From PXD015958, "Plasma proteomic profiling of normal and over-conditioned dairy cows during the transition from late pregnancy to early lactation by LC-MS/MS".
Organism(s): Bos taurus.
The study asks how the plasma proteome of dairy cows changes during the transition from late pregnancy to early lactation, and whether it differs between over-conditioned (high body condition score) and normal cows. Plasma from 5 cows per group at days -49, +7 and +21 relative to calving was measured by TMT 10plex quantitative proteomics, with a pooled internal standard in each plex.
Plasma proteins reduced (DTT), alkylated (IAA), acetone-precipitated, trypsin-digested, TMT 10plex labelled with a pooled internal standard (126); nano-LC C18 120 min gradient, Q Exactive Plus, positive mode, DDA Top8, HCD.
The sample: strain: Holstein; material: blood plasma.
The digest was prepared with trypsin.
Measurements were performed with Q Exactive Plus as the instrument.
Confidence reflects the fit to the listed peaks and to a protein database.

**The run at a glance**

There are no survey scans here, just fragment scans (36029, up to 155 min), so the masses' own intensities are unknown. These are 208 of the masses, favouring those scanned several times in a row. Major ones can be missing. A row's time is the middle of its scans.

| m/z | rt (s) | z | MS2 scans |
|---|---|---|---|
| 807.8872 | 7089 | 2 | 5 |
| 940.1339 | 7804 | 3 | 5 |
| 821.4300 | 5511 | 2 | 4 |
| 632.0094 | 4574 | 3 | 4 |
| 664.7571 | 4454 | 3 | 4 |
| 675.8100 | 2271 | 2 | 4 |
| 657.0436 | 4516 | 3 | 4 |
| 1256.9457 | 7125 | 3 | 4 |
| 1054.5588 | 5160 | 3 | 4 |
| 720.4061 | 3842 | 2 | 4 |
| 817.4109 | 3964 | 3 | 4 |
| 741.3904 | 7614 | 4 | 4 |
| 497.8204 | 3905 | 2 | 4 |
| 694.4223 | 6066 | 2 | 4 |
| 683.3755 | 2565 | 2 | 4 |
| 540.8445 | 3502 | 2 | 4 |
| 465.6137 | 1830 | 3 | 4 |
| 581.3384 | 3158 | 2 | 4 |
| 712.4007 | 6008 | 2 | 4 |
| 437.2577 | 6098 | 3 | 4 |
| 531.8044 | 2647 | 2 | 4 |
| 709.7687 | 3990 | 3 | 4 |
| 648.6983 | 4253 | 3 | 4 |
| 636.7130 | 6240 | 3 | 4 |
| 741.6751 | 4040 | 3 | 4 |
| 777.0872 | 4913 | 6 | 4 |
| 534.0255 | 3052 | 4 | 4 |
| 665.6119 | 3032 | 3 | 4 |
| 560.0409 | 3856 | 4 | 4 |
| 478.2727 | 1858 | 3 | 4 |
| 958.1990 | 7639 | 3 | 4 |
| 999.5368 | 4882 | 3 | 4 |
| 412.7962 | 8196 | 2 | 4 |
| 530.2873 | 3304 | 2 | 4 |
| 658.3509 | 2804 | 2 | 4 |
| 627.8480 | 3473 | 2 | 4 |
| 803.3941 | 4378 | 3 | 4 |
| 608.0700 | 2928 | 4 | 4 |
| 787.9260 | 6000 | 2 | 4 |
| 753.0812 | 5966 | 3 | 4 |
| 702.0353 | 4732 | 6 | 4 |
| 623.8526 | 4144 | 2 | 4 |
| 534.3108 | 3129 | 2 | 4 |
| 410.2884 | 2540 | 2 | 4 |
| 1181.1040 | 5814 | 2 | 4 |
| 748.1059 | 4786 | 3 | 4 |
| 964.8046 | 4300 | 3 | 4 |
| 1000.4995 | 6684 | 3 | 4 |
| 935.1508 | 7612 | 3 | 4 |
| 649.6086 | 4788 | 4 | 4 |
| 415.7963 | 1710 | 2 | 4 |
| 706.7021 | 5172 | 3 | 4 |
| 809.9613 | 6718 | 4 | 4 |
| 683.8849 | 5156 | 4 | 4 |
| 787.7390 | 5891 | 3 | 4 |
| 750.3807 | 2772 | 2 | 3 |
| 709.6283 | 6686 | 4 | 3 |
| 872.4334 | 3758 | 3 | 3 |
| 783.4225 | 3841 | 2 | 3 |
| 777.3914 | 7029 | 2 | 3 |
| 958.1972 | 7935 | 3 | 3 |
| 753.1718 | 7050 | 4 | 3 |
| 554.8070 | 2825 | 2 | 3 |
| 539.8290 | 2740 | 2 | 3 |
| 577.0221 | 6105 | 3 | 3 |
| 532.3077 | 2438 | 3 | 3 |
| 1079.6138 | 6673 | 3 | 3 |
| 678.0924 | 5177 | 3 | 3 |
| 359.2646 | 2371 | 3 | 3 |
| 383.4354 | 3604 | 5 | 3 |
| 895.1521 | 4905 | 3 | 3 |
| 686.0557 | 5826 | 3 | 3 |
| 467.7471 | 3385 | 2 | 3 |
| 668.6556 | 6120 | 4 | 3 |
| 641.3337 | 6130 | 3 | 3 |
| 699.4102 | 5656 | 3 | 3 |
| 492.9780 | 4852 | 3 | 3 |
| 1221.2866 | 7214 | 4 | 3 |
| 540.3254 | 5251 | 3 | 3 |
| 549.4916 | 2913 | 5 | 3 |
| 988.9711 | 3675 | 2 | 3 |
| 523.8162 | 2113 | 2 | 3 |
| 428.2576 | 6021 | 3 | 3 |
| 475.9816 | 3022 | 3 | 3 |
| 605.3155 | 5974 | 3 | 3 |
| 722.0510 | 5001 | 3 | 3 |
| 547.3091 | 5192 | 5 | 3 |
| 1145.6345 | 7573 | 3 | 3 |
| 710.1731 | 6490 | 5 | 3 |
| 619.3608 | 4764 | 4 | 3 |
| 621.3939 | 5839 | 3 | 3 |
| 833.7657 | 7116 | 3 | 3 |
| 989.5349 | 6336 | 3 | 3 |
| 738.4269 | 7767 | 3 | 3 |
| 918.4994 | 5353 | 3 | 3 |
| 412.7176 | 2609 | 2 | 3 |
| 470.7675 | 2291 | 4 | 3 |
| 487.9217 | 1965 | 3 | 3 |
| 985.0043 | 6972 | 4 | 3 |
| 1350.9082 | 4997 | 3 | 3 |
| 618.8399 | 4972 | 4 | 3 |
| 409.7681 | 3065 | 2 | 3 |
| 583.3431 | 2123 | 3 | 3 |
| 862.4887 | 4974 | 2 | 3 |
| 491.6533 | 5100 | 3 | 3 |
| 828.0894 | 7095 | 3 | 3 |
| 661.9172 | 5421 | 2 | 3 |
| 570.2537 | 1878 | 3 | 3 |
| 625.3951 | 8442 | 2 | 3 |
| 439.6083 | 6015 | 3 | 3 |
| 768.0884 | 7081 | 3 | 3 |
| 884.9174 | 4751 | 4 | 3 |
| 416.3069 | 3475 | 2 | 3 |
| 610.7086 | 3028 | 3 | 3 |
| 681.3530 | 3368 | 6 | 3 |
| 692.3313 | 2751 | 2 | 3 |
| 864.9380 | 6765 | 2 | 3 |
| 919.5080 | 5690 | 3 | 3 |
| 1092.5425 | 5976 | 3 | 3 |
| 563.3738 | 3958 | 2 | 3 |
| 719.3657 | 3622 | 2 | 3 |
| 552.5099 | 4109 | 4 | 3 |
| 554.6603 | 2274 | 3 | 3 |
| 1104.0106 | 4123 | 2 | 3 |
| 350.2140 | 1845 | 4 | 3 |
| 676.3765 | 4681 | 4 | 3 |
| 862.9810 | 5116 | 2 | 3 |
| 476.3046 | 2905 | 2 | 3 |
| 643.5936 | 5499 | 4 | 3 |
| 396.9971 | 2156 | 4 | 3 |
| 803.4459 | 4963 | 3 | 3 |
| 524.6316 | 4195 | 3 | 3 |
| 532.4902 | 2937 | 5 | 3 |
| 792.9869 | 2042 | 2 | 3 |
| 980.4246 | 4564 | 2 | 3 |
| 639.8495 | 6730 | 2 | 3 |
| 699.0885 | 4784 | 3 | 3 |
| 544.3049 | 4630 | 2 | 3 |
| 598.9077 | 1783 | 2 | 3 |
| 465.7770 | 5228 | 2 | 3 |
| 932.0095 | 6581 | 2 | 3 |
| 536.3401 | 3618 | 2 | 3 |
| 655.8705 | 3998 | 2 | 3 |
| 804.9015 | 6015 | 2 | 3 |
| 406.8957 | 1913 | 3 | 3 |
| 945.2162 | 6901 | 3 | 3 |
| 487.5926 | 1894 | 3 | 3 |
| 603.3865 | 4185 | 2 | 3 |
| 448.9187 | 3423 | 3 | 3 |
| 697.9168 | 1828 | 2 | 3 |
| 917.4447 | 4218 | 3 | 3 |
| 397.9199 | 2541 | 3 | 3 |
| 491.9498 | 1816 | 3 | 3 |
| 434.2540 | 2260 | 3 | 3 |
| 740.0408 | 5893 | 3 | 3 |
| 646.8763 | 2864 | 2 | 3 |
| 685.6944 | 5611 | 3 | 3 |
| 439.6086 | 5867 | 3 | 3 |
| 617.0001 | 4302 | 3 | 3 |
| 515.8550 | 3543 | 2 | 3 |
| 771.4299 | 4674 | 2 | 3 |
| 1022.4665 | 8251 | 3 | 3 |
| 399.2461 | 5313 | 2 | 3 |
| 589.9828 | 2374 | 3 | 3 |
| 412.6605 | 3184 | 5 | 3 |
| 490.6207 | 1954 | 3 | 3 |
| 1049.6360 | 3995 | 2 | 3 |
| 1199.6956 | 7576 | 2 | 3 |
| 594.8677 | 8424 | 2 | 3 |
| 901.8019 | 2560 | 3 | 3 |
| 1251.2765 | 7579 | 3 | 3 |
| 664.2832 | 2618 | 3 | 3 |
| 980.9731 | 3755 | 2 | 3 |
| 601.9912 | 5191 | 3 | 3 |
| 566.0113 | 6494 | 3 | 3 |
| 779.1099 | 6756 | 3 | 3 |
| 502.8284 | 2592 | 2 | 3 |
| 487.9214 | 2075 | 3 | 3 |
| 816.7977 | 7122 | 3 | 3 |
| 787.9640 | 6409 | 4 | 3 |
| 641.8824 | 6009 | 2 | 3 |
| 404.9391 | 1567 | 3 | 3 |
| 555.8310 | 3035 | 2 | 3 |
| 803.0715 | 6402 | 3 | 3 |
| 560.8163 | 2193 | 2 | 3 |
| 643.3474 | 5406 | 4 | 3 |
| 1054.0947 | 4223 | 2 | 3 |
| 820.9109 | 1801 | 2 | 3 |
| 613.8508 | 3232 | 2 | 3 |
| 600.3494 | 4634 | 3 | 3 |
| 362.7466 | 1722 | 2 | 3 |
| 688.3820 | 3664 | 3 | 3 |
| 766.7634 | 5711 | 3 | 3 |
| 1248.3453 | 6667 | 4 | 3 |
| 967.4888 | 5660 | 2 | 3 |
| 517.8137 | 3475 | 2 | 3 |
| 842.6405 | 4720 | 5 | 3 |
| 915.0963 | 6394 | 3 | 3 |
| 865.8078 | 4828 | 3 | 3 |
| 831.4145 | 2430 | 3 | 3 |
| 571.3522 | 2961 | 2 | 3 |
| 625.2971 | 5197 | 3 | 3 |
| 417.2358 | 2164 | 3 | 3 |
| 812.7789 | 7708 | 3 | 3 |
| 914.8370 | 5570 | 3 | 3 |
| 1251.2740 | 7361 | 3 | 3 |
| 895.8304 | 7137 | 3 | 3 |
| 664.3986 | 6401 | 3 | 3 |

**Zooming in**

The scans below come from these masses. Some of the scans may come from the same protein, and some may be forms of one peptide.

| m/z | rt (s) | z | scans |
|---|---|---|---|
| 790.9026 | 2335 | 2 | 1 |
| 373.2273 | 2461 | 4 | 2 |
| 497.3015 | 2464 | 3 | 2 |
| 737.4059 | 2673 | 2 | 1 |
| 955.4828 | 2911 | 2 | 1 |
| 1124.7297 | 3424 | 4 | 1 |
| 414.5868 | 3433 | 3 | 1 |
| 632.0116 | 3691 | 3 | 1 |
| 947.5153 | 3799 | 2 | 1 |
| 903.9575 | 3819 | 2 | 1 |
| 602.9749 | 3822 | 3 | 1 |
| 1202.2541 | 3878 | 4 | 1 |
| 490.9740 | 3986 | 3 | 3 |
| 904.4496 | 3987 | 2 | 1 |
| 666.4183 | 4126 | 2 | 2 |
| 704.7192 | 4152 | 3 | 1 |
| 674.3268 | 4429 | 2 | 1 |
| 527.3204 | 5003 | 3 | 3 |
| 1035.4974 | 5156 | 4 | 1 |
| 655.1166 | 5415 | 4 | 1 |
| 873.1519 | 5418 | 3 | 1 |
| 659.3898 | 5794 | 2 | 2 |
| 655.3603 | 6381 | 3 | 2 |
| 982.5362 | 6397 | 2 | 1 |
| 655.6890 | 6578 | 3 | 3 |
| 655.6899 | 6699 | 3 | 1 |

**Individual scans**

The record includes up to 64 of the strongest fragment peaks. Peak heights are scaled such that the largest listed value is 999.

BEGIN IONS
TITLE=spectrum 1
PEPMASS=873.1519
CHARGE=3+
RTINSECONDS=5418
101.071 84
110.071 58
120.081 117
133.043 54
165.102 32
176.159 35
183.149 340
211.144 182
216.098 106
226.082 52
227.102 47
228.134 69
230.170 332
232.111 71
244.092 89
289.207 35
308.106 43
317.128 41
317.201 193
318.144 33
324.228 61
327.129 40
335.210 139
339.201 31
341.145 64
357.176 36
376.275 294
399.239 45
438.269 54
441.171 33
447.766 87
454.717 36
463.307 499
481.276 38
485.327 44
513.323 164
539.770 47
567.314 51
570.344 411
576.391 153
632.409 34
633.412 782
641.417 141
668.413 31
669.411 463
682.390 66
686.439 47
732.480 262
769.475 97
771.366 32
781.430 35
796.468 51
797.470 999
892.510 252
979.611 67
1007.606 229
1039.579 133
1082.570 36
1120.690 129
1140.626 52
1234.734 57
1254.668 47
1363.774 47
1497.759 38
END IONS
Match: [TMT6plex]-SPVGVQPILNENTFC[Carbamidomethyl]VGLSK[TMT6plex]
Posterior probability: 99%
Peak labels:
immonium Q: 101.071
immonium F: 120.081
immonium C(cam): 133.043
int PI-CO: 183.149
int PI: 211.144
int NT: 216.098
int NE-H2O: 226.082
int VQ: 228.134
intact tag: 230.170
int NE: 244.092
a1: 289.207
int FC[Carbamidomethyl]: 308.106
int C[Carbamidomethyl]VG: 317.128
b1: 317.201
int PIL: 324.228
int QPI: 339.201
int LNE: 357.176
y1: 376.275
int VQPI: 438.269
y2: 463.307
int PVGVQ: 481.276
a3: 485.327
b3: 513.323
int PILNE: 567.314
b4: 570.344
y3: 576.391
y4: 633.412
a5: 641.417
b5: 669.411
y5: 732.480
a6: 769.475
b6: 797.470
y6: 892.510
a8: 979.611
b8: 1007.606
y7: 1039.579
b9: 1120.690
y8: 1140.626
b10: 1234.734
y9: 1254.668
b11: 1363.774
y11: 1497.759

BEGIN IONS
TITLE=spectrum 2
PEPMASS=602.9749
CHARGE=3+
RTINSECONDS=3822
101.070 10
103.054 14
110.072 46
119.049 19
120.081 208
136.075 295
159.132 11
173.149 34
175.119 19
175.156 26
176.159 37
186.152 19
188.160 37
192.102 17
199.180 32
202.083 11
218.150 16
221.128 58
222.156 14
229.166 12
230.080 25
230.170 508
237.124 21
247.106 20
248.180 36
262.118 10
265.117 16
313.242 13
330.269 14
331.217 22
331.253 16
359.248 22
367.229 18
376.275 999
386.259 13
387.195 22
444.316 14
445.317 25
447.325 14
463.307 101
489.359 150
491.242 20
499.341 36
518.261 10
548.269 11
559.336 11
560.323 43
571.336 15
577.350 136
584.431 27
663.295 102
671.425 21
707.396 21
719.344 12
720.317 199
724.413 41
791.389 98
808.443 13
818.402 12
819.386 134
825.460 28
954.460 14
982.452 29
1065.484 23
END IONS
Match: [TMT6plex]-TC[Carbamidomethyl]GDGVYTFNSK[TMT6plex]
Posterior probability: 99%
Peak labels:
immonium F: 120.081
immonium Y: 136.075
int NS: 202.083
intact tag: 230.170
int YT-CO: 237.124
int YT-H2O: 247.106
int FN: 262.118
int YT: 265.117
b1: 331.217
y1-NH3: 359.248
y1: 376.275
y2: 463.307
b2: 491.242
b3: 548.269
y3-H2O: 559.336
y3-NH3: 560.323
y3: 577.350
b4: 663.295
y4-NH3: 707.396
b5: 720.317
y4: 724.413
a6: 791.389
y5-NH3: 808.443
b6: 819.386
y5: 825.460
b7: 982.452
b8-H2O: 1065.484

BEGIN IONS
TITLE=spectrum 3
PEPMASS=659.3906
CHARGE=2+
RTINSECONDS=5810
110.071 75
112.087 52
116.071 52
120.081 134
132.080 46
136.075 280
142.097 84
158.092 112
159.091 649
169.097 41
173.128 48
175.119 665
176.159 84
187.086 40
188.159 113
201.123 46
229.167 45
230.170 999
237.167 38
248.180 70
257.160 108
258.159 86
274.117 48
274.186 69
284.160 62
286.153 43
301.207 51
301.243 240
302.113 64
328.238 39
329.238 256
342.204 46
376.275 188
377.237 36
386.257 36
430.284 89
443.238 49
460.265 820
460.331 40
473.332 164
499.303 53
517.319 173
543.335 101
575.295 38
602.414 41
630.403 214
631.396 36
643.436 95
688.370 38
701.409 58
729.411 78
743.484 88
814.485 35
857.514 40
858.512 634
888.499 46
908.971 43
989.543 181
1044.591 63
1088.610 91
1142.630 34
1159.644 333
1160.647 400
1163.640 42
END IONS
Match: [TMT6plex]-VTSILDWVR
Posterior probability: 99%
Peak labels:
immonium R-NH3: 112.087
y1-NH3: 158.092
immonium W: 159.091
int SI-CO: 173.128
y1: 175.119
int SI: 201.123
intact tag: 230.170
y2-NH3: 257.160
int WV-CO: 258.159
int DW-CO: 274.117
y2: 274.186
int WV: 286.153
a1: 301.243
int DW: 302.113
b1: 329.238
int ILD: 342.204
b2: 430.284
y3-NH3: 443.238
y3: 460.265
b3-H2O: 499.303
b3: 517.319
y4: 575.295
b4: 630.403
y5: 688.370
b5: 743.484
b6: 858.512
y7: 888.499
y8: 989.543
b7: 1044.591

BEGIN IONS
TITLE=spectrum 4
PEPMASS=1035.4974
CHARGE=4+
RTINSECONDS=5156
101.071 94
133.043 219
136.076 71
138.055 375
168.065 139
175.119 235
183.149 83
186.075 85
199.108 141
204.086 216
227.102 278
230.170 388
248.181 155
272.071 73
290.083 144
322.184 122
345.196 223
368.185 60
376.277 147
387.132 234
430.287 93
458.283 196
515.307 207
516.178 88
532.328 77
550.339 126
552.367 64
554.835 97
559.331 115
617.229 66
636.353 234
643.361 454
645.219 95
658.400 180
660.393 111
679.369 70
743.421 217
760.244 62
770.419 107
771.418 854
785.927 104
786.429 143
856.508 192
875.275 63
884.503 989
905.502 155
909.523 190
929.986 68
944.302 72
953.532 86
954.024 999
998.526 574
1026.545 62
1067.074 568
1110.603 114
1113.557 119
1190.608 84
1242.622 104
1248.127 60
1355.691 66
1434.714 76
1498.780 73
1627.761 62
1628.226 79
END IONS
Match: [TMT6plex]-DIGQQLPEC[Carbamidomethyl]EEDDSC[Carbamidomethyl]PEPPK[TMT6plex]IEN[Deamidated]GYVEYLVR with an M+1 precursor
Posterior probability: 90%
Peak labels:
immonium Q: 101.071
immonium C(cam): 133.043
immonium Y: 136.076
y1: 175.119
int PE-CO: 199.108
int PE: 227.102
intact tag: 230.170
b1: 345.196
int PEC[Carbamidomethyl]: 387.132
a2: 430.287
b2: 458.283
b3: 515.307
int PEC[Carbamidomethyl]E: 516.178
y4-H2O: 532.328
y4: 550.339
int PPK[TMT6plex]: 552.367
y14 3+: 636.353
b4: 643.361
int PEC[Carbamidomethyl]EE: 645.219
y5: 679.369
a5: 743.421
int PEC[Carbamidomethyl]EED: 760.244
b5: 771.418
a6: 856.508
b6: 884.503
y13 2+: 905.502
int PPK[TMT6plex]IEN[Deamidated]: 909.523
y14 2+: 954.024
y8: 998.526
y16 2+: 1067.074
b8: 1110.603
y9: 1113.557
y18 2+: 1190.608
y10: 1242.622
y19 2+: 1248.127
y11: 1355.691
y25 2+: 1627.761

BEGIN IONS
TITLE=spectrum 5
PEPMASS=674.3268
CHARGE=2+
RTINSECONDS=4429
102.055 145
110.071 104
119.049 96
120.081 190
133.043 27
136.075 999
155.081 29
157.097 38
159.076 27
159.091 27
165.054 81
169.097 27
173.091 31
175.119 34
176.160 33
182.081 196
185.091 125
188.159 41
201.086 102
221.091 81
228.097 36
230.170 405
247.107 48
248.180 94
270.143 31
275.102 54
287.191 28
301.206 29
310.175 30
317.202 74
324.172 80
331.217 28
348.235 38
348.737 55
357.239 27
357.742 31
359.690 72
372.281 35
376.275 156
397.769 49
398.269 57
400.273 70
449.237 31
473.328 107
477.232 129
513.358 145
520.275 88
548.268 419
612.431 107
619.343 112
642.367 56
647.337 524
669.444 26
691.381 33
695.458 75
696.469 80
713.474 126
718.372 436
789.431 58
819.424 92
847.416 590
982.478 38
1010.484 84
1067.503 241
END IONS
Match: [TMT6plex]-SC[Carbamidomethyl]AVAEYGVY
Posterior probability: 99%
Peak labels:
immonium E: 102.055
immonium C(cam): 133.043
immonium Y: 136.075
int GV: 157.097
int AE-CO: 173.091
y1: 182.081
int AE: 201.086
int YG: 221.091
intact tag: 230.170
b1: 317.202
a2: 449.237
b2: 477.232
a3: 520.275
b3: 548.268
a4: 619.343
b4: 647.337
b5: 718.372
a6: 819.424
b6: 847.416
a7: 982.478
b7: 1010.484
b8: 1067.503

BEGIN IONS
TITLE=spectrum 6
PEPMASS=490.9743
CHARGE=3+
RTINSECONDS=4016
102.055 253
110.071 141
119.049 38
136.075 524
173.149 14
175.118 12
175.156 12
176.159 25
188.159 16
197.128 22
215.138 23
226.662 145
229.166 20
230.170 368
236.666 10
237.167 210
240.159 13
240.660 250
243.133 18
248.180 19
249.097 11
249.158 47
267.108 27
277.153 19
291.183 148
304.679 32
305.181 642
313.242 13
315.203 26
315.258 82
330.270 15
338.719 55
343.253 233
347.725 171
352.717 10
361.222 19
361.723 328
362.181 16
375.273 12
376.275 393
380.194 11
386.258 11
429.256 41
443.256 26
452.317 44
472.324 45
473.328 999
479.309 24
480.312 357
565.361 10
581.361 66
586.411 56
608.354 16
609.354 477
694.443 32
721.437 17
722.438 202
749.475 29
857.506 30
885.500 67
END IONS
Match: [TMT6plex]-IHELYLPK[TMT6plex]
Posterior probability: 99%
Peak labels:
immonium E: 102.055
immonium H: 110.071
immonium Y: 136.075
int EL-CO: 215.138
intact tag: 230.170
y2 2+: 237.167
b2 2+: 240.660
int EL: 243.133
int HE-H2O: 249.097
int LY-CO: 249.158
int HE: 267.108
int LY: 277.153
b3 2+: 305.181
a1: 315.258
b1: 343.253
b4-H2O 2+: 352.717
b4 2+: 361.723
int HEL-H2O: 362.181
y1: 376.275
int HEL: 380.194
b5 2+: 443.256
a2: 452.317
y2: 473.328
b2: 480.312
a3: 581.361
y3: 586.411
b3: 609.354
a4: 694.443
b4: 722.438
y4: 749.475
a5: 857.506
b5: 885.500

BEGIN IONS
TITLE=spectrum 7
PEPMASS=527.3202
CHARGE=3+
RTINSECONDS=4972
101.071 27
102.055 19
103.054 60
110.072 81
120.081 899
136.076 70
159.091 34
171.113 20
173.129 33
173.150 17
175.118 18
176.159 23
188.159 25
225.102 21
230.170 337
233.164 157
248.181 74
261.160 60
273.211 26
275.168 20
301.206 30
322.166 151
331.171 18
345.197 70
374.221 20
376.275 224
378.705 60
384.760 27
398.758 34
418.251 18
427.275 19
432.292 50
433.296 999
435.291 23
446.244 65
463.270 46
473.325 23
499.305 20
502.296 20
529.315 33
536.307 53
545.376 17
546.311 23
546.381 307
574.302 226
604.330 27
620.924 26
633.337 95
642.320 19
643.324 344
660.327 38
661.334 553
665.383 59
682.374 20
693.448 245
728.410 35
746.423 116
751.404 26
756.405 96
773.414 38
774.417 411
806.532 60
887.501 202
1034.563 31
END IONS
Match: [TMT6plex]-DTQSIIFLGK[TMT6plex]
Posterior probability: 99%
Peak labels:
immonium Q: 101.071
immonium F: 120.081
int LG: 171.113
intact tag: 230.170
int IF-CO: 233.164
int IF: 261.160
b1: 345.197
y1: 376.275
a2: 418.251
y2: 433.296
b2: 446.244
a3: 546.311
y3: 546.381
b3: 574.302
a4: 633.337
b4-H2O: 643.324
b4: 661.334
y4: 693.448
a5: 746.423
b5-H2O: 756.405
b5: 774.417
y5: 806.532
b6: 887.501
b7: 1034.563

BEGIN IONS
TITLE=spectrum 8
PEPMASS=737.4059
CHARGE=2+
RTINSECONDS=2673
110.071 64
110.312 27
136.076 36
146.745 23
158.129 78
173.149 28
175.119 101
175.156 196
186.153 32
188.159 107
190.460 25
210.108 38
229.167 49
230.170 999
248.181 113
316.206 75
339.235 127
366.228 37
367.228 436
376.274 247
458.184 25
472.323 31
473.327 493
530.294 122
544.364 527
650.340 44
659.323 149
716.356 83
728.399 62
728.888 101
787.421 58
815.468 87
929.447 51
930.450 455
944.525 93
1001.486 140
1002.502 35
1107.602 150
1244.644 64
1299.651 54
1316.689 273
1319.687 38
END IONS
Match: [TMT6plex]-HYEGVDAPK[TMT6plex]
Posterior probability: 99%
Peak labels:
immonium H: 110.071
immonium Y: 136.076
intact tag: 230.170
a1: 339.235
b1: 367.228
y1: 376.274
y2: 473.327
b2: 530.294
y3: 544.364
b4: 716.356
parent-H2O 2+: 728.399
parent-NH3 2+: 728.888
b6: 930.450
y7: 944.525
b7: 1001.486

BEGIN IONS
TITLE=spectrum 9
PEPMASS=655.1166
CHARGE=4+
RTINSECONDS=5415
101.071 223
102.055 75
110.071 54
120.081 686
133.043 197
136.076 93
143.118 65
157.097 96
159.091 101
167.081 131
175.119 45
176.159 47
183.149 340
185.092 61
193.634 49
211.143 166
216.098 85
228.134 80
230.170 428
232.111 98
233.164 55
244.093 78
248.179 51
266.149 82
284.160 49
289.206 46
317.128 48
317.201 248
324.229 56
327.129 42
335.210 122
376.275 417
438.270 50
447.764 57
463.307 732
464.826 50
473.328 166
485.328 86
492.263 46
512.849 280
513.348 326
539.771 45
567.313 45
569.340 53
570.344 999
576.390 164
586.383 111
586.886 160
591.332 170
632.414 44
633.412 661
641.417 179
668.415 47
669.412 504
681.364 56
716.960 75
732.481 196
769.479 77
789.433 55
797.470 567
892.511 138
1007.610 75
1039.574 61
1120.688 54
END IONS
The same neutral mass as scan 1, in a different charge state and at about the same time. The peaks in common include that scan's b9, y1, y2, y3, y4, y5, y6 and y7.
Match: [TMT6plex]-SPVGVQPILNENTFC[Carbamidomethyl]VGLSK[TMT6plex]
Posterior probability: 99%
Peak labels:
immonium Q: 101.071
immonium E: 102.055
immonium F: 120.081
immonium C(cam): 133.043
int VG: 157.097
int PI-CO: 183.149
int PI: 211.143
int NT: 216.098
int VQ: 228.134
intact tag: 230.170
int NE: 244.093
a1: 289.206
int C[Carbamidomethyl]VG: 317.128
b1: 317.201
int PIL: 324.229
y1: 376.275
int VQPI: 438.270
y2: 463.307
a3: 485.328
int PILNE: 567.313
b4: 570.344
y3: 576.390
y4: 633.412
a5: 641.417
b5: 669.412
y5: 732.481
a6: 769.479
b6: 797.470
y6: 892.511
b8: 1007.610
y7: 1039.574
b9: 1120.688

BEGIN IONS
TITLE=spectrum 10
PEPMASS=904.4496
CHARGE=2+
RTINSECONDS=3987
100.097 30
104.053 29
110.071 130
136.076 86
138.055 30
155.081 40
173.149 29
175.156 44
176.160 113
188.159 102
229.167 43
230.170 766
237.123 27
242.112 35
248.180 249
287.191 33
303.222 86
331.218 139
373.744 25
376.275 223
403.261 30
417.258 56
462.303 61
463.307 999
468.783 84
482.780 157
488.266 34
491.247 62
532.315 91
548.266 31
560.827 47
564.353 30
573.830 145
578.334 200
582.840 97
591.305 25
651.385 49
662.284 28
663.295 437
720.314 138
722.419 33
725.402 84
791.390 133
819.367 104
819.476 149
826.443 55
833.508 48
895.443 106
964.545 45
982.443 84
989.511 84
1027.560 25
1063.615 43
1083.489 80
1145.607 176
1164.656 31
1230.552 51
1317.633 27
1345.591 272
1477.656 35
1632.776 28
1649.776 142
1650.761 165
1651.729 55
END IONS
Compared with scan 2, the neutral mass is about 0.98 Da heavier. The peaks in common include scan 2's b1, b2, b3, b4, b5, b7, y1 and y2. Shifted by that mass: scan 2's y3 to 578.334, y4 to 725.402, y5 to 826.443.
Match: [TMT6plex]-TC[Carbamidomethyl]GDGVYTFN[Deamidated]SK[TMT6plex]
Posterior probability: 99%
Peak labels:
immonium Y: 136.076
intact tag: 230.170
a1: 303.222
b1: 331.218
y1: 376.275
y2: 463.307
b2: 491.247
b3: 548.266
y3: 578.334
b4: 663.295
b5: 720.314
y4: 725.402
y5: 826.443
parent-H2O 2+: 895.443
b7: 982.443
y6: 989.511
b8: 1083.489
y8: 1145.607
b9: 1230.552
y10: 1317.633
b10: 1345.591
y11: 1477.656

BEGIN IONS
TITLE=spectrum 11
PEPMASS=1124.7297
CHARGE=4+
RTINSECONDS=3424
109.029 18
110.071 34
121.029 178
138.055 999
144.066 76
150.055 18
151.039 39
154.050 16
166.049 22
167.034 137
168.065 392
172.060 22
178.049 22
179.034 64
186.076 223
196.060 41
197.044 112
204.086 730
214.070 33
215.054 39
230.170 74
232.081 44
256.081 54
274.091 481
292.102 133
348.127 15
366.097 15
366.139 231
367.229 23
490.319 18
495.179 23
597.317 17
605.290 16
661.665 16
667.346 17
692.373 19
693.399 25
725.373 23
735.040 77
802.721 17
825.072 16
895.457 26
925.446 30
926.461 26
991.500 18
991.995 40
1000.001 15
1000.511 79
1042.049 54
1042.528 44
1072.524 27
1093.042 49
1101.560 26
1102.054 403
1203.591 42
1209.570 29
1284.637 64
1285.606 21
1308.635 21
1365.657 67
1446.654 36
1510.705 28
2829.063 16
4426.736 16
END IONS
Match: [TMT6plex]-HTEQAEFHVSDN[Glycan:HexNAc4Hex5NeuAc3]K[TMT6plex]
Posterior probability: 90%
Peak labels:
immonium H: 110.071
ox HexNAc fragment: 138.055
ox HexNAc fragment: 144.066
ox HexNAc-2H2O: 168.065
ox HexNAc-H2O: 186.076
ox HexNAc: 204.086
intact tag: 230.170
ox NeuAc-H2O: 274.091
ox NeuAc: 292.102
ox HexHexNAc: 366.139
b1: 367.229
y2: 490.319
b3: 597.317
b8 2+: 605.290
Y0 3+: 667.346
y4: 692.373
b4: 725.373
Y1 3+: 735.040
Y2 3+: 802.721
b6: 925.446
Y0 2+: 1000.511
b7: 1072.524
Y1 2+: 1102.054
Y2 2+: 1203.591
b8: 1209.570
Y3 2+: 1284.637
b9: 1308.635
Y4 2+: 1365.657
Y5 2+: 1446.654
b11: 1510.705

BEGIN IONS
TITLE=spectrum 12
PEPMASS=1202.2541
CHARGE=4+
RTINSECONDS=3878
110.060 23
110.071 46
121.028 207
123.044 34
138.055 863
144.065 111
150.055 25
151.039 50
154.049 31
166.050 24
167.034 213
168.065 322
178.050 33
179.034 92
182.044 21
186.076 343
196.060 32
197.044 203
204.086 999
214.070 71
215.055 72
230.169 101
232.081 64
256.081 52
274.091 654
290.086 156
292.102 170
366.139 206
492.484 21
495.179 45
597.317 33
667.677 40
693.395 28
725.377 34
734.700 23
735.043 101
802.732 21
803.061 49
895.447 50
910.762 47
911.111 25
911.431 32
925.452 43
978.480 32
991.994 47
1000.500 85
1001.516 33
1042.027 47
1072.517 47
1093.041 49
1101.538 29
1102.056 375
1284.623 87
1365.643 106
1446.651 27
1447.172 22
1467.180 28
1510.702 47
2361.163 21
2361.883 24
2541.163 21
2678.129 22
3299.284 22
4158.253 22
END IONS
Match: [TMT6plex]-HTEQAEFHVSDNK[TMT6plex] plus an N-glycan near 2806 Da; its composition is open
Posterior probability: 90%
Peak labels:
immonium H: 110.071
ox HexNAc fragment: 138.055
ox HexNAc fragment: 144.065
ox HexNAc-2H2O: 168.065
ox HexNAc-H2O: 186.076
ox HexNAc: 204.086
intact tag: 230.169
ox NeuAc-H2O: 274.091
ox NeuAc: 292.102
ox HexHexNAc: 366.139
b3: 597.317
b4: 725.377
Y2 3+: 802.732
Y2 3+ isotope: 803.061
Y4 3+: 910.762
b6: 925.452
b7: 1072.517
Y1 2+: 1102.056
Y3 2+: 1284.623
Y4 2+: 1365.643
b11: 1510.702

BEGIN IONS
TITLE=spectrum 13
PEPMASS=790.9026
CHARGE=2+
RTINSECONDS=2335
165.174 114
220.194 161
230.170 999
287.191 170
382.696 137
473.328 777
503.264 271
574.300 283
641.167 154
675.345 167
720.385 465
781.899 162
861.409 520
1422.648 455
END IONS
Match: [TMT6plex]-GSEATADSC[Carbamidomethyl]PK[TMT6plex]
Posterior probability: 99%
Peak labels:
intact tag: 230.170
b1: 287.191
y2: 473.328
b3: 503.264
b4: 574.300
b5: 675.345
y4: 720.385
parent-H2O 2+: 781.899
b7: 861.409

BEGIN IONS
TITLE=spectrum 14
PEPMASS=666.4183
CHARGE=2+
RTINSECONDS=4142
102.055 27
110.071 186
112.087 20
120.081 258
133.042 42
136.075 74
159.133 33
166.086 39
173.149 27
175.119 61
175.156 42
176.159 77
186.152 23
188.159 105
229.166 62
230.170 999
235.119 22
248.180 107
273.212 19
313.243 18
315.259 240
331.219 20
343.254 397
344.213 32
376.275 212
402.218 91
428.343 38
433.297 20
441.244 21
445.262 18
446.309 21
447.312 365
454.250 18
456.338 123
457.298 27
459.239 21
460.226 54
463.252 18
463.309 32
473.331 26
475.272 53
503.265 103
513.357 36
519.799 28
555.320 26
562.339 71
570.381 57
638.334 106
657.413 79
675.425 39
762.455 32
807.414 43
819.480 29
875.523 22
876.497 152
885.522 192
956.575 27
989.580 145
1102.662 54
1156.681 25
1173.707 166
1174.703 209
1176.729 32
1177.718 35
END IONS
Match: [TMT6plex]-IIGGSLDAK[TMT6plex]
Posterior probability: 99%
Peak labels:
intact tag: 230.170
a1: 315.259
b1: 343.254
y1: 376.275
a2: 428.343
y2: 447.312
b2: 456.338
b3: 513.357
y3: 562.339
b4: 570.381
b5: 657.413
y4: 675.425
y5: 762.455
y6: 819.480
y7: 876.497
b7: 885.522
y8: 989.580

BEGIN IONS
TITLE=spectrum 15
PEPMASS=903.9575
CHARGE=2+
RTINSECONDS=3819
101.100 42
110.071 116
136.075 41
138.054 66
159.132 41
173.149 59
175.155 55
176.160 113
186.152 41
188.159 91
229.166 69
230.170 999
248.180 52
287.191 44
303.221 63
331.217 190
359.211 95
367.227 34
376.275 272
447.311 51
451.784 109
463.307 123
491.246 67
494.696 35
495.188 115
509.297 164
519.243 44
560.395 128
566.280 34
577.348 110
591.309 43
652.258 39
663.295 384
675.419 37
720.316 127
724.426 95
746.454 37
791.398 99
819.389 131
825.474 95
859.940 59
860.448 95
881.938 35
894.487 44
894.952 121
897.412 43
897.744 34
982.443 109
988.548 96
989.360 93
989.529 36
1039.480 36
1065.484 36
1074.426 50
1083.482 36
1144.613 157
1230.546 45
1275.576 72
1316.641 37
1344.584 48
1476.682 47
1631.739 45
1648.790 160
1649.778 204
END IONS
The same neutral mass as scan 2, in a different charge state and at about the same time. Shared peaks include that scan's b5, b6, b7, y1, y2, y3, y4 and y5.
Match: [TMT6plex]-TC[Carbamidomethyl]GDGVYTFNSK[TMT6plex]
Posterior probability: 99%
Peak labels:
immonium Y: 136.075
intact tag: 230.170
a1: 303.221
b1: 331.217
y1: 376.275
y2: 463.307
b2: 491.246
y3: 577.348
b4: 663.295
b5: 720.316
y4: 724.426
b6: 819.389
y5: 825.474
parent-H2O 2+: 894.952
b7: 982.443
y6: 988.548
b8-H2O: 1065.484
b8: 1083.482
y8: 1144.613
b9: 1230.546
b10: 1344.584
y11: 1476.682

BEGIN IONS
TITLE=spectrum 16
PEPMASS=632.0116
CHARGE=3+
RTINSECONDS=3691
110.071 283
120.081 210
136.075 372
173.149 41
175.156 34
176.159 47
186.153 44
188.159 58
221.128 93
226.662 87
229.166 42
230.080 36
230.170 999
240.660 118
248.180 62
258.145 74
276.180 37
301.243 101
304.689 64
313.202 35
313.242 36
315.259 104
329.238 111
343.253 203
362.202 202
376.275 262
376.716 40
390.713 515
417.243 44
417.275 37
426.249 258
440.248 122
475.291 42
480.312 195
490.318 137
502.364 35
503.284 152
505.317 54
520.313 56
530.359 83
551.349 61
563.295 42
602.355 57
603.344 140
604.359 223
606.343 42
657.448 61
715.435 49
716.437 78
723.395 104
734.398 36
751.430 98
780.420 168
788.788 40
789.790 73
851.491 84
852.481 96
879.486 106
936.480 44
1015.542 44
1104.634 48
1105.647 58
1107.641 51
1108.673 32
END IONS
Match: [TMT6plex]-LHAGN[Deamidated]GVYTFNNK[TMT6plex]
Posterior probability: 99%
Peak labels:
immonium H: 110.071
immonium F: 120.081
immonium Y: 136.075
intact tag: 230.170
b2 2+: 240.660
b3 2+: 276.180
b4 2+: 304.689
a1: 315.259
b1: 343.253
b5 2+: 362.202
y1: 376.275
b6 2+: 390.713
b7 2+: 440.248
b2: 480.312
y2: 490.318
b3: 551.349
b9-H2O 2+: 563.295
y3: 604.359
b5: 723.395
y4-NH3: 734.398
y4: 751.430
b6: 780.420
a7: 851.491
y5: 852.481
b7: 879.486
y6: 1015.542

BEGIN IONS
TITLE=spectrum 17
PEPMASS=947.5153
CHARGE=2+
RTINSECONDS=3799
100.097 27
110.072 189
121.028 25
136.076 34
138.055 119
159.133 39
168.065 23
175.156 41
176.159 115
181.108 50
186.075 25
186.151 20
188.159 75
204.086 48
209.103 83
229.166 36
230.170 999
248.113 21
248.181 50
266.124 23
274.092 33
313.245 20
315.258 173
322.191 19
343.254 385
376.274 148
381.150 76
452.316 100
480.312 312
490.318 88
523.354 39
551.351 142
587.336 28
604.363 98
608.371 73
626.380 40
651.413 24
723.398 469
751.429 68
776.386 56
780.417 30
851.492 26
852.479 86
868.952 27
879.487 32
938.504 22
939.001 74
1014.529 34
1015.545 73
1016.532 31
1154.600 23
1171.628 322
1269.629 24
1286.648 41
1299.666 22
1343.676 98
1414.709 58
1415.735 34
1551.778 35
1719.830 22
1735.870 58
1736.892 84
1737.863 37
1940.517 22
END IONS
Same neutral mass as scan 16, at another charge, but 2 min later. Shared peaks include scan 16's b6, b7, y1, y2, y3, y4, y5 and y6.
Match: [TMT6plex]-LHAGN[Deamidated]GVYTFNNK[TMT6plex]
Posterior probability: 99%
Peak labels:
immonium H: 110.072
immonium Y: 136.076
int HA-CO: 181.108
int HA: 209.103
intact tag: 230.170
int HAG: 266.124
a1: 315.258
b1: 343.254
y1: 376.274
int HAGN[Deamidated]: 381.150
a2: 452.316
b2: 480.312
y2: 490.318
a3: 523.354
b3: 551.351
y3-NH3: 587.336
y3: 604.363
b4: 608.371
b5: 723.398
y4: 751.429
y12 2+: 776.386
b6: 780.417
a7: 851.492
y5: 852.479
b7: 879.487
parent-H2O 2+: 938.504
parent-NH3 2+: 939.001
y6: 1015.545
y8-NH3: 1154.600
y8: 1171.628
y9-NH3: 1269.629
y9: 1286.648
y10: 1343.676
y11: 1414.709
y12: 1551.778

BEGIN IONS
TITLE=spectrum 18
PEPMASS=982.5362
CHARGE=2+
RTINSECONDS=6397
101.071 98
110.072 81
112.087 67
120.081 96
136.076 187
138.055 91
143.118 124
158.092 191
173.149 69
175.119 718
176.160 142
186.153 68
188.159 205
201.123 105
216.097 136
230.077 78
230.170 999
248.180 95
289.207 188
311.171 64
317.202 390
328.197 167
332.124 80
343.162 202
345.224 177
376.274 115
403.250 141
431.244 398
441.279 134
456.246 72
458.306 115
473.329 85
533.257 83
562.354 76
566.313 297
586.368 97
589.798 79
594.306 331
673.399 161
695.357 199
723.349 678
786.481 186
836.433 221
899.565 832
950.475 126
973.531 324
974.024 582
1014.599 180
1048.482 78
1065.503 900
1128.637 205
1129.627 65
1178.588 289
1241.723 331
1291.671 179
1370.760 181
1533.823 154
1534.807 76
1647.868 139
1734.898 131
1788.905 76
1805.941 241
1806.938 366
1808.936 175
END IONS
Match: [TMT6plex]-SNYELNDILSQLGIR
Posterior probability: 99%
Peak labels:
immonium Q: 101.071
immonium R-NH3: 112.087
immonium Y: 136.076
y1-NH3: 158.092
y1: 175.119
int LS: 201.123
int SQ: 216.097
int ND: 230.077
intact tag: 230.170
a1: 289.207
b1: 317.202
y3-NH3: 328.197
int LND: 343.162
y3: 345.224
a2: 403.250
b2: 431.244
y4-NH3: 441.279
int LNDI: 456.246
y4: 458.306
a3: 566.313
y5: 586.368
b3: 594.306
y6: 673.399
a4: 695.357
b4: 723.349
y7: 786.481
b5: 836.433
y8: 899.565
b6: 950.475
parent-H2O 2+: 973.531
parent-NH3 2+: 974.024
y9: 1014.599
b7-NH3: 1048.482
b7: 1065.503
y10: 1128.637
b8: 1178.588
y11: 1241.723
b9: 1291.671
y12: 1370.760
y13: 1533.823
y14: 1647.868

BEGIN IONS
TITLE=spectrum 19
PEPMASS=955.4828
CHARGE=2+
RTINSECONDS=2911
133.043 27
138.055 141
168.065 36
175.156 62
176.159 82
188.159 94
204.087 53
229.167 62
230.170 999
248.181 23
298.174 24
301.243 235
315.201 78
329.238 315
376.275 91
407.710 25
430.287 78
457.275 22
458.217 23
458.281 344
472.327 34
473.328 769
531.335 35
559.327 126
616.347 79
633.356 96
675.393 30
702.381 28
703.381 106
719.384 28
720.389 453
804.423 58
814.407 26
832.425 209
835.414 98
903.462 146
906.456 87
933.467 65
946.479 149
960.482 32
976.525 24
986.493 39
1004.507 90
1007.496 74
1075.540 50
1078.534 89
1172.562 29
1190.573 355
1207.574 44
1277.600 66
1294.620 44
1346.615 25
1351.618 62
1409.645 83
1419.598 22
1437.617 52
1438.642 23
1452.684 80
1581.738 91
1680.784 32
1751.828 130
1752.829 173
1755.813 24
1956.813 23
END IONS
Against scan 13, this peptide measures about 329.16 Da heavier. The peaks in common include that scan's y2 and y4. Moved by the same mass: scan 13's b1 to 616.347 (b4 here), b3 to 832.425 (b6 here), b4 to 903.462 (b7 here), b5 to 1004.507 (b8 here), b7 to 1190.573 (b10 here).
Match: [TMT6plex]-VETGSEATADSC[Carbamidomethyl]PK[TMT6plex]
Posterior probability: 99%
Peak labels:
immonium C(cam): 133.043
intact tag: 230.170
a1: 301.243
b1: 329.238
y1: 376.275
a2: 430.287
b2: 458.281
y2: 473.328
a3: 531.335
b3: 559.327
b4: 616.347
y3: 633.356
y4-H2O: 702.381
b5: 703.381
y4: 720.389
a6: 804.423
b6-H2O: 814.407
b6: 832.425
y5: 835.414
b7: 903.462
y6: 906.456
parent-H2O 2+: 946.479
b8-H2O: 986.493
b8: 1004.507
y7: 1007.496
b9: 1075.540
y8: 1078.534
b10-H2O: 1172.562
b10: 1190.573
y9: 1207.574
b11: 1277.600
y10: 1294.620
y11: 1351.618
a12: 1409.645
b12: 1437.617
y12: 1452.684
y13: 1581.738

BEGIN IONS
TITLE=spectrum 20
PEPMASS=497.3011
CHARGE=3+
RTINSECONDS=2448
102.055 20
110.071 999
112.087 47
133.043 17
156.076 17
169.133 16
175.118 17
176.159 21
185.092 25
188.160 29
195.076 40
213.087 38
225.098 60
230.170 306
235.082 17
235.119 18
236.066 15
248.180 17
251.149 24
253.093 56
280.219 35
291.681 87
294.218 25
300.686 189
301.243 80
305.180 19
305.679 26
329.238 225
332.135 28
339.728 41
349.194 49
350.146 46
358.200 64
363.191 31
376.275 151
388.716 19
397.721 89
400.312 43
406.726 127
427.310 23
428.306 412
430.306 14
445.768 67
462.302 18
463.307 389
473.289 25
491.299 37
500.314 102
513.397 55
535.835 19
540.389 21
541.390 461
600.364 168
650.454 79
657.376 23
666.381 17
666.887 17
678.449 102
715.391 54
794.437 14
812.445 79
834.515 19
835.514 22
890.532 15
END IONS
Match: [TMT6plex]-VVLHPDHSK[TMT6plex]
Posterior probability: 99%
Peak labels:
immonium H: 110.071
int PD-CO: 185.092
int PD: 213.087
int HS: 225.098
intact tag: 230.170
int HP: 235.119
int LH: 251.149
int DH: 253.093
y3-H2O 2+: 291.681
y3 2+: 300.686
a1: 301.243
b1: 329.238
b4 2+: 339.728
y4-H2O 2+: 349.194
int HPD: 350.146
y4 2+: 358.200
y1: 376.275
y5-H2O 2+: 397.721
a2: 400.312
y5 2+: 406.726
b2: 428.306
b6 2+: 445.768
y2: 463.307
parent-H2O 3+: 491.299
a3: 513.397
b3: 541.390
y3: 600.364
a4: 650.454
b4: 678.449
y4: 715.391
y5-H2O: 794.437
y5: 812.445
b6: 890.532

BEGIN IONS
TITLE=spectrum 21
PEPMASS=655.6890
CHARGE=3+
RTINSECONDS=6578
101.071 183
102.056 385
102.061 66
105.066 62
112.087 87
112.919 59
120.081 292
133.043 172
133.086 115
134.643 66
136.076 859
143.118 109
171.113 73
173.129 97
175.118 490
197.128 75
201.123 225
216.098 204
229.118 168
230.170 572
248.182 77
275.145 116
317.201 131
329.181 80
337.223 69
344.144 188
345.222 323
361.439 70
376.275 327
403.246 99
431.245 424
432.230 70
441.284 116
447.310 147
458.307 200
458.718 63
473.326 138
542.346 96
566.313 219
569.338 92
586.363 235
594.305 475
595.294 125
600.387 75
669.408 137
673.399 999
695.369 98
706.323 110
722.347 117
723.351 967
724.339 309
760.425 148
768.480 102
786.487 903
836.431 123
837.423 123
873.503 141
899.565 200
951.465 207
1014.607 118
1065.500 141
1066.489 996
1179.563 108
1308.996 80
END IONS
Compared with scan 18, this peptide measures about 0.99 Da heavier. Shared peaks include scan 18's y1, y3, y4, y5, y6, y7, y8 and y9. Shifted by that mass: that scan's b6 to 951.465, b7 to 1066.489, b8 to 1179.563.
Match: [TMT6plex]-SNYELN[Deamidated]DILSQLGIR
Posterior probability: 95%
Peak labels:
immonium Q: 101.071
immonium E: 102.056
immonium R-NH3: 112.087
immonium Y: 136.076
int LG-CO: 143.118
int LG: 171.113
int LS-CO: 173.129
y1: 175.118
int LS: 201.123
int SQ: 216.098
int LN[Deamidated]: 229.118
intact tag: 230.170
b1: 317.201
int LSQ: 329.181
int LN[Deamidated]D: 344.144
y3: 345.222
a2: 403.246
b2: 431.245
y4-NH3: 441.284
y4: 458.307
a3: 566.313
y5-NH3: 569.338
y5: 586.363
b3: 594.305
y6: 673.399
b4-NH3: 706.323
b4: 723.351
y7-H2O: 768.480
y7: 786.487
b5: 836.431
y8: 899.565
b6: 951.465
y9: 1014.607
b7: 1066.489
b8: 1179.563

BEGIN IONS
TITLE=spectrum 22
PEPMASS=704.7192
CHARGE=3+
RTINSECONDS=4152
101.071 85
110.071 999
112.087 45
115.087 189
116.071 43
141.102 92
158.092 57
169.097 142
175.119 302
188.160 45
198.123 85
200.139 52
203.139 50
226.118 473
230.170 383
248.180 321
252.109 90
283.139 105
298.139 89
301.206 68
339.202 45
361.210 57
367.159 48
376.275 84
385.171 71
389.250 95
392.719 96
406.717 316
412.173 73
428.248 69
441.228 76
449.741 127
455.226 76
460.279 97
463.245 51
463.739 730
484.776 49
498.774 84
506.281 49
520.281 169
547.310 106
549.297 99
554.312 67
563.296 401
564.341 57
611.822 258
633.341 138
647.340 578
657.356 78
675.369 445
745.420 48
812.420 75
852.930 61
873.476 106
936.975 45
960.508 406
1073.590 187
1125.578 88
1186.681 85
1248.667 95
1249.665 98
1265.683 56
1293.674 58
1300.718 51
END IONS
Match: [TMT6plex]-MVSQHNLISGATLINER
Posterior probability: 99%
Peak labels:
immonium Q: 101.071
immonium H: 110.071
immonium R-NH3: 112.087
y1-NH3: 158.092
y1: 175.119
intact tag: 230.170
int HN: 252.109
b1: 361.210
b5 2+: 406.717
int NLIS: 428.248
b6-NH3 2+: 455.226
b2: 460.279
b6 2+: 463.739
b7 2+: 520.281
b3: 547.310
b9-NH3 2+: 611.822
b4-H2O: 657.356
b4: 675.369
y6: 745.420
b5: 812.420
y8: 873.476
y9: 960.508
y10: 1073.590
y11: 1186.681
y12: 1300.718

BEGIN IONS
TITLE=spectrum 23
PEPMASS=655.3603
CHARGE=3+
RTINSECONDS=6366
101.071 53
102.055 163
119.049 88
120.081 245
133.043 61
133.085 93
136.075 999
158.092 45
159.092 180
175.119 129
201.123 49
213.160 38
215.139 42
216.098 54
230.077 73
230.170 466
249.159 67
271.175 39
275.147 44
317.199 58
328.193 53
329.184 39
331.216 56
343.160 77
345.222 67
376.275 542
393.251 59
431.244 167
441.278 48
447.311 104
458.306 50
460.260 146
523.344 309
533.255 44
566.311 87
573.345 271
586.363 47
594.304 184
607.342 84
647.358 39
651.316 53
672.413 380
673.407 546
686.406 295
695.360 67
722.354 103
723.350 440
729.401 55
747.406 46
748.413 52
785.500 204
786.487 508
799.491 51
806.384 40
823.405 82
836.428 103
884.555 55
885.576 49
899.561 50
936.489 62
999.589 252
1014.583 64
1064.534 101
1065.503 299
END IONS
Same neutral mass as scan 18, in a different charge state. Shared peaks include scan 18's y1, y3, y4, y5, y6, y7, y8 and y9.
Match: [TMT6plex]-SNYELNDILSQLGIR
Posterior probability: 99%
Peak labels:
immonium Q: 101.071
immonium E: 102.055
immonium Y: 136.075
y1-NH3: 158.092
y1: 175.119
int LS: 201.123
int SQ: 216.098
int ND: 230.077
intact tag: 230.170
y2-NH3: 271.175
b1: 317.199
y3-NH3: 328.193
int LND: 343.160
y3: 345.222
b2: 431.244
y4-NH3: 441.278
y4: 458.306
a3: 566.311
y5: 586.363
b3: 594.304
y6: 673.407
b4: 723.350
y7: 786.487
b5: 836.428
y8: 899.561
y9: 1014.583
b7: 1065.503
Probably co-isolated: [TMT6plex]-TELVLVNYIYFK[TMT6plex]/3 at m/z 654.06, with y1 376.275, b2 460.260, y2 523.344, b3 573.345, b4 672.413, y3 686.406, y4 799.491, b6 884.555

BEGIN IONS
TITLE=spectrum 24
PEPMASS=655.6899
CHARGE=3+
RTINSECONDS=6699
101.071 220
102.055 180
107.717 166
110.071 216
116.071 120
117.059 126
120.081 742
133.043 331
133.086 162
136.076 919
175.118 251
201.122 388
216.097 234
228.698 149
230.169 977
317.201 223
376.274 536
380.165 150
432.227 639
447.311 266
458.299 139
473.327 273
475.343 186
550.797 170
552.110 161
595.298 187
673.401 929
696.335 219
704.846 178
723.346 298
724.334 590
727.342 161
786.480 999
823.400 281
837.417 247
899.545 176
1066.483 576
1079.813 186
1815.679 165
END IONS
Same precursor as scan 21, but 2 min later. A modification may sit on another residue here, which would move the fragments between the two sites. Recurring here: scan 21's b1, b7, y1, y6 and y7.
Match: [TMT6plex]-SN[Deamidated]YELNDILSQLGIR
Posterior probability: 99%
Peak labels:
immonium Q: 101.071
immonium E: 102.055
immonium Y: 136.076
y1: 175.118
int LS: 201.122
int SQ: 216.097
intact tag: 230.169
b1: 317.201
b2: 432.227
b3: 595.298
y6: 673.401
a4: 696.335
b4: 724.334
y7: 786.480
b5: 837.417
b7: 1066.483

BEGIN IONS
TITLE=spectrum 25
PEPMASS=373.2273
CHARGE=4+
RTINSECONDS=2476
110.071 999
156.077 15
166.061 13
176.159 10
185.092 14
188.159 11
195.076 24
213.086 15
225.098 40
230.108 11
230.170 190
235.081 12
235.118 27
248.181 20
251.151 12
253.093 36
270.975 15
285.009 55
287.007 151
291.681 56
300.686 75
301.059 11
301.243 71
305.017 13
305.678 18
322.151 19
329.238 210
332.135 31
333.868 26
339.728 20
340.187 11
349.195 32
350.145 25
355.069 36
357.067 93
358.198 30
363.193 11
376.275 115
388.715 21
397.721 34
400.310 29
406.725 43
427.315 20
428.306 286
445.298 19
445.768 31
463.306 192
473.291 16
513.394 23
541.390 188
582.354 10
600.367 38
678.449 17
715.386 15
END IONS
The same neutral mass as scan 20, in a different charge state and at about the same time. Recurring here: scan 20's b6 2+, y1, y2, y3, y3 2+, y4, y4 2+ and y5 2+.
Match: [TMT6plex]-VVLHPDHSK[TMT6plex]
Posterior probability: 99%
Peak labels:
immonium H: 110.071
int PD-CO: 185.092
int PD: 213.086
int HS: 225.098
intact tag: 230.170
int HP: 235.118
int LH: 251.151
int DH: 253.093
y3-H2O 2+: 291.681
y3 2+: 300.686
a1: 301.243
b1: 329.238
b4 2+: 339.728
y4-H2O 2+: 349.195
int HPD: 350.145
y4 2+: 358.198
y1: 376.275
y5-H2O 2+: 397.721
a2: 400.310
y5 2+: 406.725
b2: 428.306
y2-H2O: 445.298
b6 2+: 445.768
y2: 463.306
a3: 513.394
b3: 541.390
y3-H2O: 582.354
y3: 600.367
b4: 678.449
y4: 715.386

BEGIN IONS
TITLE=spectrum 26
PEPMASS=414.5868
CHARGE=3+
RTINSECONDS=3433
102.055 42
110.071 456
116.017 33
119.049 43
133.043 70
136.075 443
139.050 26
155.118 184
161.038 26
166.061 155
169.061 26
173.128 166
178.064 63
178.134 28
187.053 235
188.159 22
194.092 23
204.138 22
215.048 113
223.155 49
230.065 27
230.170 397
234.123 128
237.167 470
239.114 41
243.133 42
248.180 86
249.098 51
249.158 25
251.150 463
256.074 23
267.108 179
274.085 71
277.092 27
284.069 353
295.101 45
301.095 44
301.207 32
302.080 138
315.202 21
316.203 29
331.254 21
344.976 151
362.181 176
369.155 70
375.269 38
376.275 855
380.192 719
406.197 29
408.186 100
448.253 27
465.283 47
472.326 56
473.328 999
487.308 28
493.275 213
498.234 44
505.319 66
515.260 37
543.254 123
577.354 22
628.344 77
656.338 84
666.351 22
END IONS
Relative to scan 6, this peptide measures about 229.16 Da lighter. Recurring here: scan 6's y1, y2 and y2 2+. Shifted by that mass: scan 6's b2 to 251.150, b3 to 380.192, b4 to 493.275, b5 to 656.338.
Match: IHELYLPK[TMT6plex]
Posterior probability: 99%
Peak labels:
immonium E: 102.055
immonium H: 110.071
immonium Y: 136.075
a2: 223.155
intact tag: 230.170
y2 2+: 237.167
int HE-CO: 239.114
int EL: 243.133
int HE-H2O: 249.098
b2: 251.150
int HE: 267.108
b3-H2O: 362.181
y1: 376.275
b3: 380.192
int ELY: 406.197
a4: 465.283
y2: 473.328
b4: 493.275
int HELY: 543.254
a5: 628.344
b5: 656.338

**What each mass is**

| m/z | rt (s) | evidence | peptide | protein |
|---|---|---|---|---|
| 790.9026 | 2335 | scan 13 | [TMT6plex]-GSEATADSC[Carbamidomethyl]PK[TMT6plex] | HP |
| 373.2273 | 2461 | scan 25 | [TMT6plex]-VVLHPDHSK[TMT6plex] | HP |
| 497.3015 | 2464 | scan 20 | [TMT6plex]-VVLHPDHSK[TMT6plex] | HP |
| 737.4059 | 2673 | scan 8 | [TMT6plex]-HYEGVDAPK[TMT6plex] | HP |
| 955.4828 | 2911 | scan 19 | [TMT6plex]-VETGSEATADSC[Carbamidomethyl]PK[TMT6plex] | HP |
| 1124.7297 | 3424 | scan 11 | [TMT6plex]-HTEQAEFHVSDN[Glycan:HexNAc4Hex5NeuAc3]K[TMT6plex] | SERPINA3-1 (or a close relative) |
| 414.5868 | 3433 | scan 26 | IHELYLPK[TMT6plex] | SERPINA3-1 (or a close relative) |
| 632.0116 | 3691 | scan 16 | [TMT6plex]-LHAGN[Deamidated]GVYTFNNK[TMT6plex] | HP |
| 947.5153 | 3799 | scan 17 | [TMT6plex]-LHAGN[Deamidated]GVYTFNNK[TMT6plex] | HP |
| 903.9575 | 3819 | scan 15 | [TMT6plex]-TC[Carbamidomethyl]GDGVYTFNSK[TMT6plex] | HP |
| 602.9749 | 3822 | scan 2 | [TMT6plex]-TC[Carbamidomethyl]GDGVYTFNSK[TMT6plex] | HP |
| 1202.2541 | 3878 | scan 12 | [TMT6plex]-HTEQAEFHVSDNK[TMT6plex] plus an N-glycan near 2806 Da; its composition is open | SERPINA3-1 (or a close relative) |
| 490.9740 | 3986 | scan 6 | [TMT6plex]-IHELYLPK[TMT6plex] | SERPINA3-1 (or a close relative) |
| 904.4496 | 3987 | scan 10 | [TMT6plex]-TC[Carbamidomethyl]GDGVYTFN[Deamidated]SK[TMT6plex] | HP |
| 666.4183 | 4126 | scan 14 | [TMT6plex]-IIGGSLDAK[TMT6plex] | HP |
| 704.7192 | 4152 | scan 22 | [TMT6plex]-MVSQHNLISGATLINER | HP |
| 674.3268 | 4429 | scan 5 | [TMT6plex]-SC[Carbamidomethyl]AVAEYGVY | HP |
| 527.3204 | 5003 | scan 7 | [TMT6plex]-DTQSIIFLGK[TMT6plex] | SERPINA3-1 (or a close relative) |
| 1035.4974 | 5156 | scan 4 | [TMT6plex]-DIGQQLPEC[Carbamidomethyl]EEDDSC[Carbamidomethyl]PEPPK[TMT6plex]IEN[Deamidated]GYVEYLVR with an M+1 precursor | HP |
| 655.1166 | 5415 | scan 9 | [TMT6plex]-SPVGVQPILNENTFC[Carbamidomethyl]VGLSK[TMT6plex] | HP |
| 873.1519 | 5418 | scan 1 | [TMT6plex]-SPVGVQPILNENTFC[Carbamidomethyl]VGLSK[TMT6plex] | HP |
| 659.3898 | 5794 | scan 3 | [TMT6plex]-VTSILDWVR | HP |
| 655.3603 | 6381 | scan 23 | [TMT6plex]-SNYELNDILSQLGIR | SERPINA3-1 (or a close relative) |
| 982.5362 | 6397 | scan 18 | [TMT6plex]-SNYELNDILSQLGIR | SERPINA3-1 (or a close relative) |
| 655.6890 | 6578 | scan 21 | [TMT6plex]-SNYELN[Deamidated]DILSQLGIR | SERPINA3-1 (or a close relative) |
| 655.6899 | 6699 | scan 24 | [TMT6plex]-SN[Deamidated]YELNDILSQLGIR | SERPINA3-1 (or a close relative) |

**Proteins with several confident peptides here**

- Scans 1, 2, 3, 4, 5, 8, 9, 10, 13, 14, 15, 16, 17, 19, 20, 22 and 25: 12 peptides of Haptoglobin (HP, Q2TBU0). These scans cover residues 19-32, 55-67, 73-103, 114-125, 157-165, 174-190, 231-239, 307-315, 321-340, 375-384 and 387-395 of its 401 residues.
- Scans 6, 7, 11, 12, 18, 21, 23, 24 and 26: 4 peptides of Serpin A3-1 (SERPINA3-1, Q9TTE1). These scans cover residues 219-231, 301-308, 313-327 and 395-404 of its 411 residues. Each could also come from a close relative.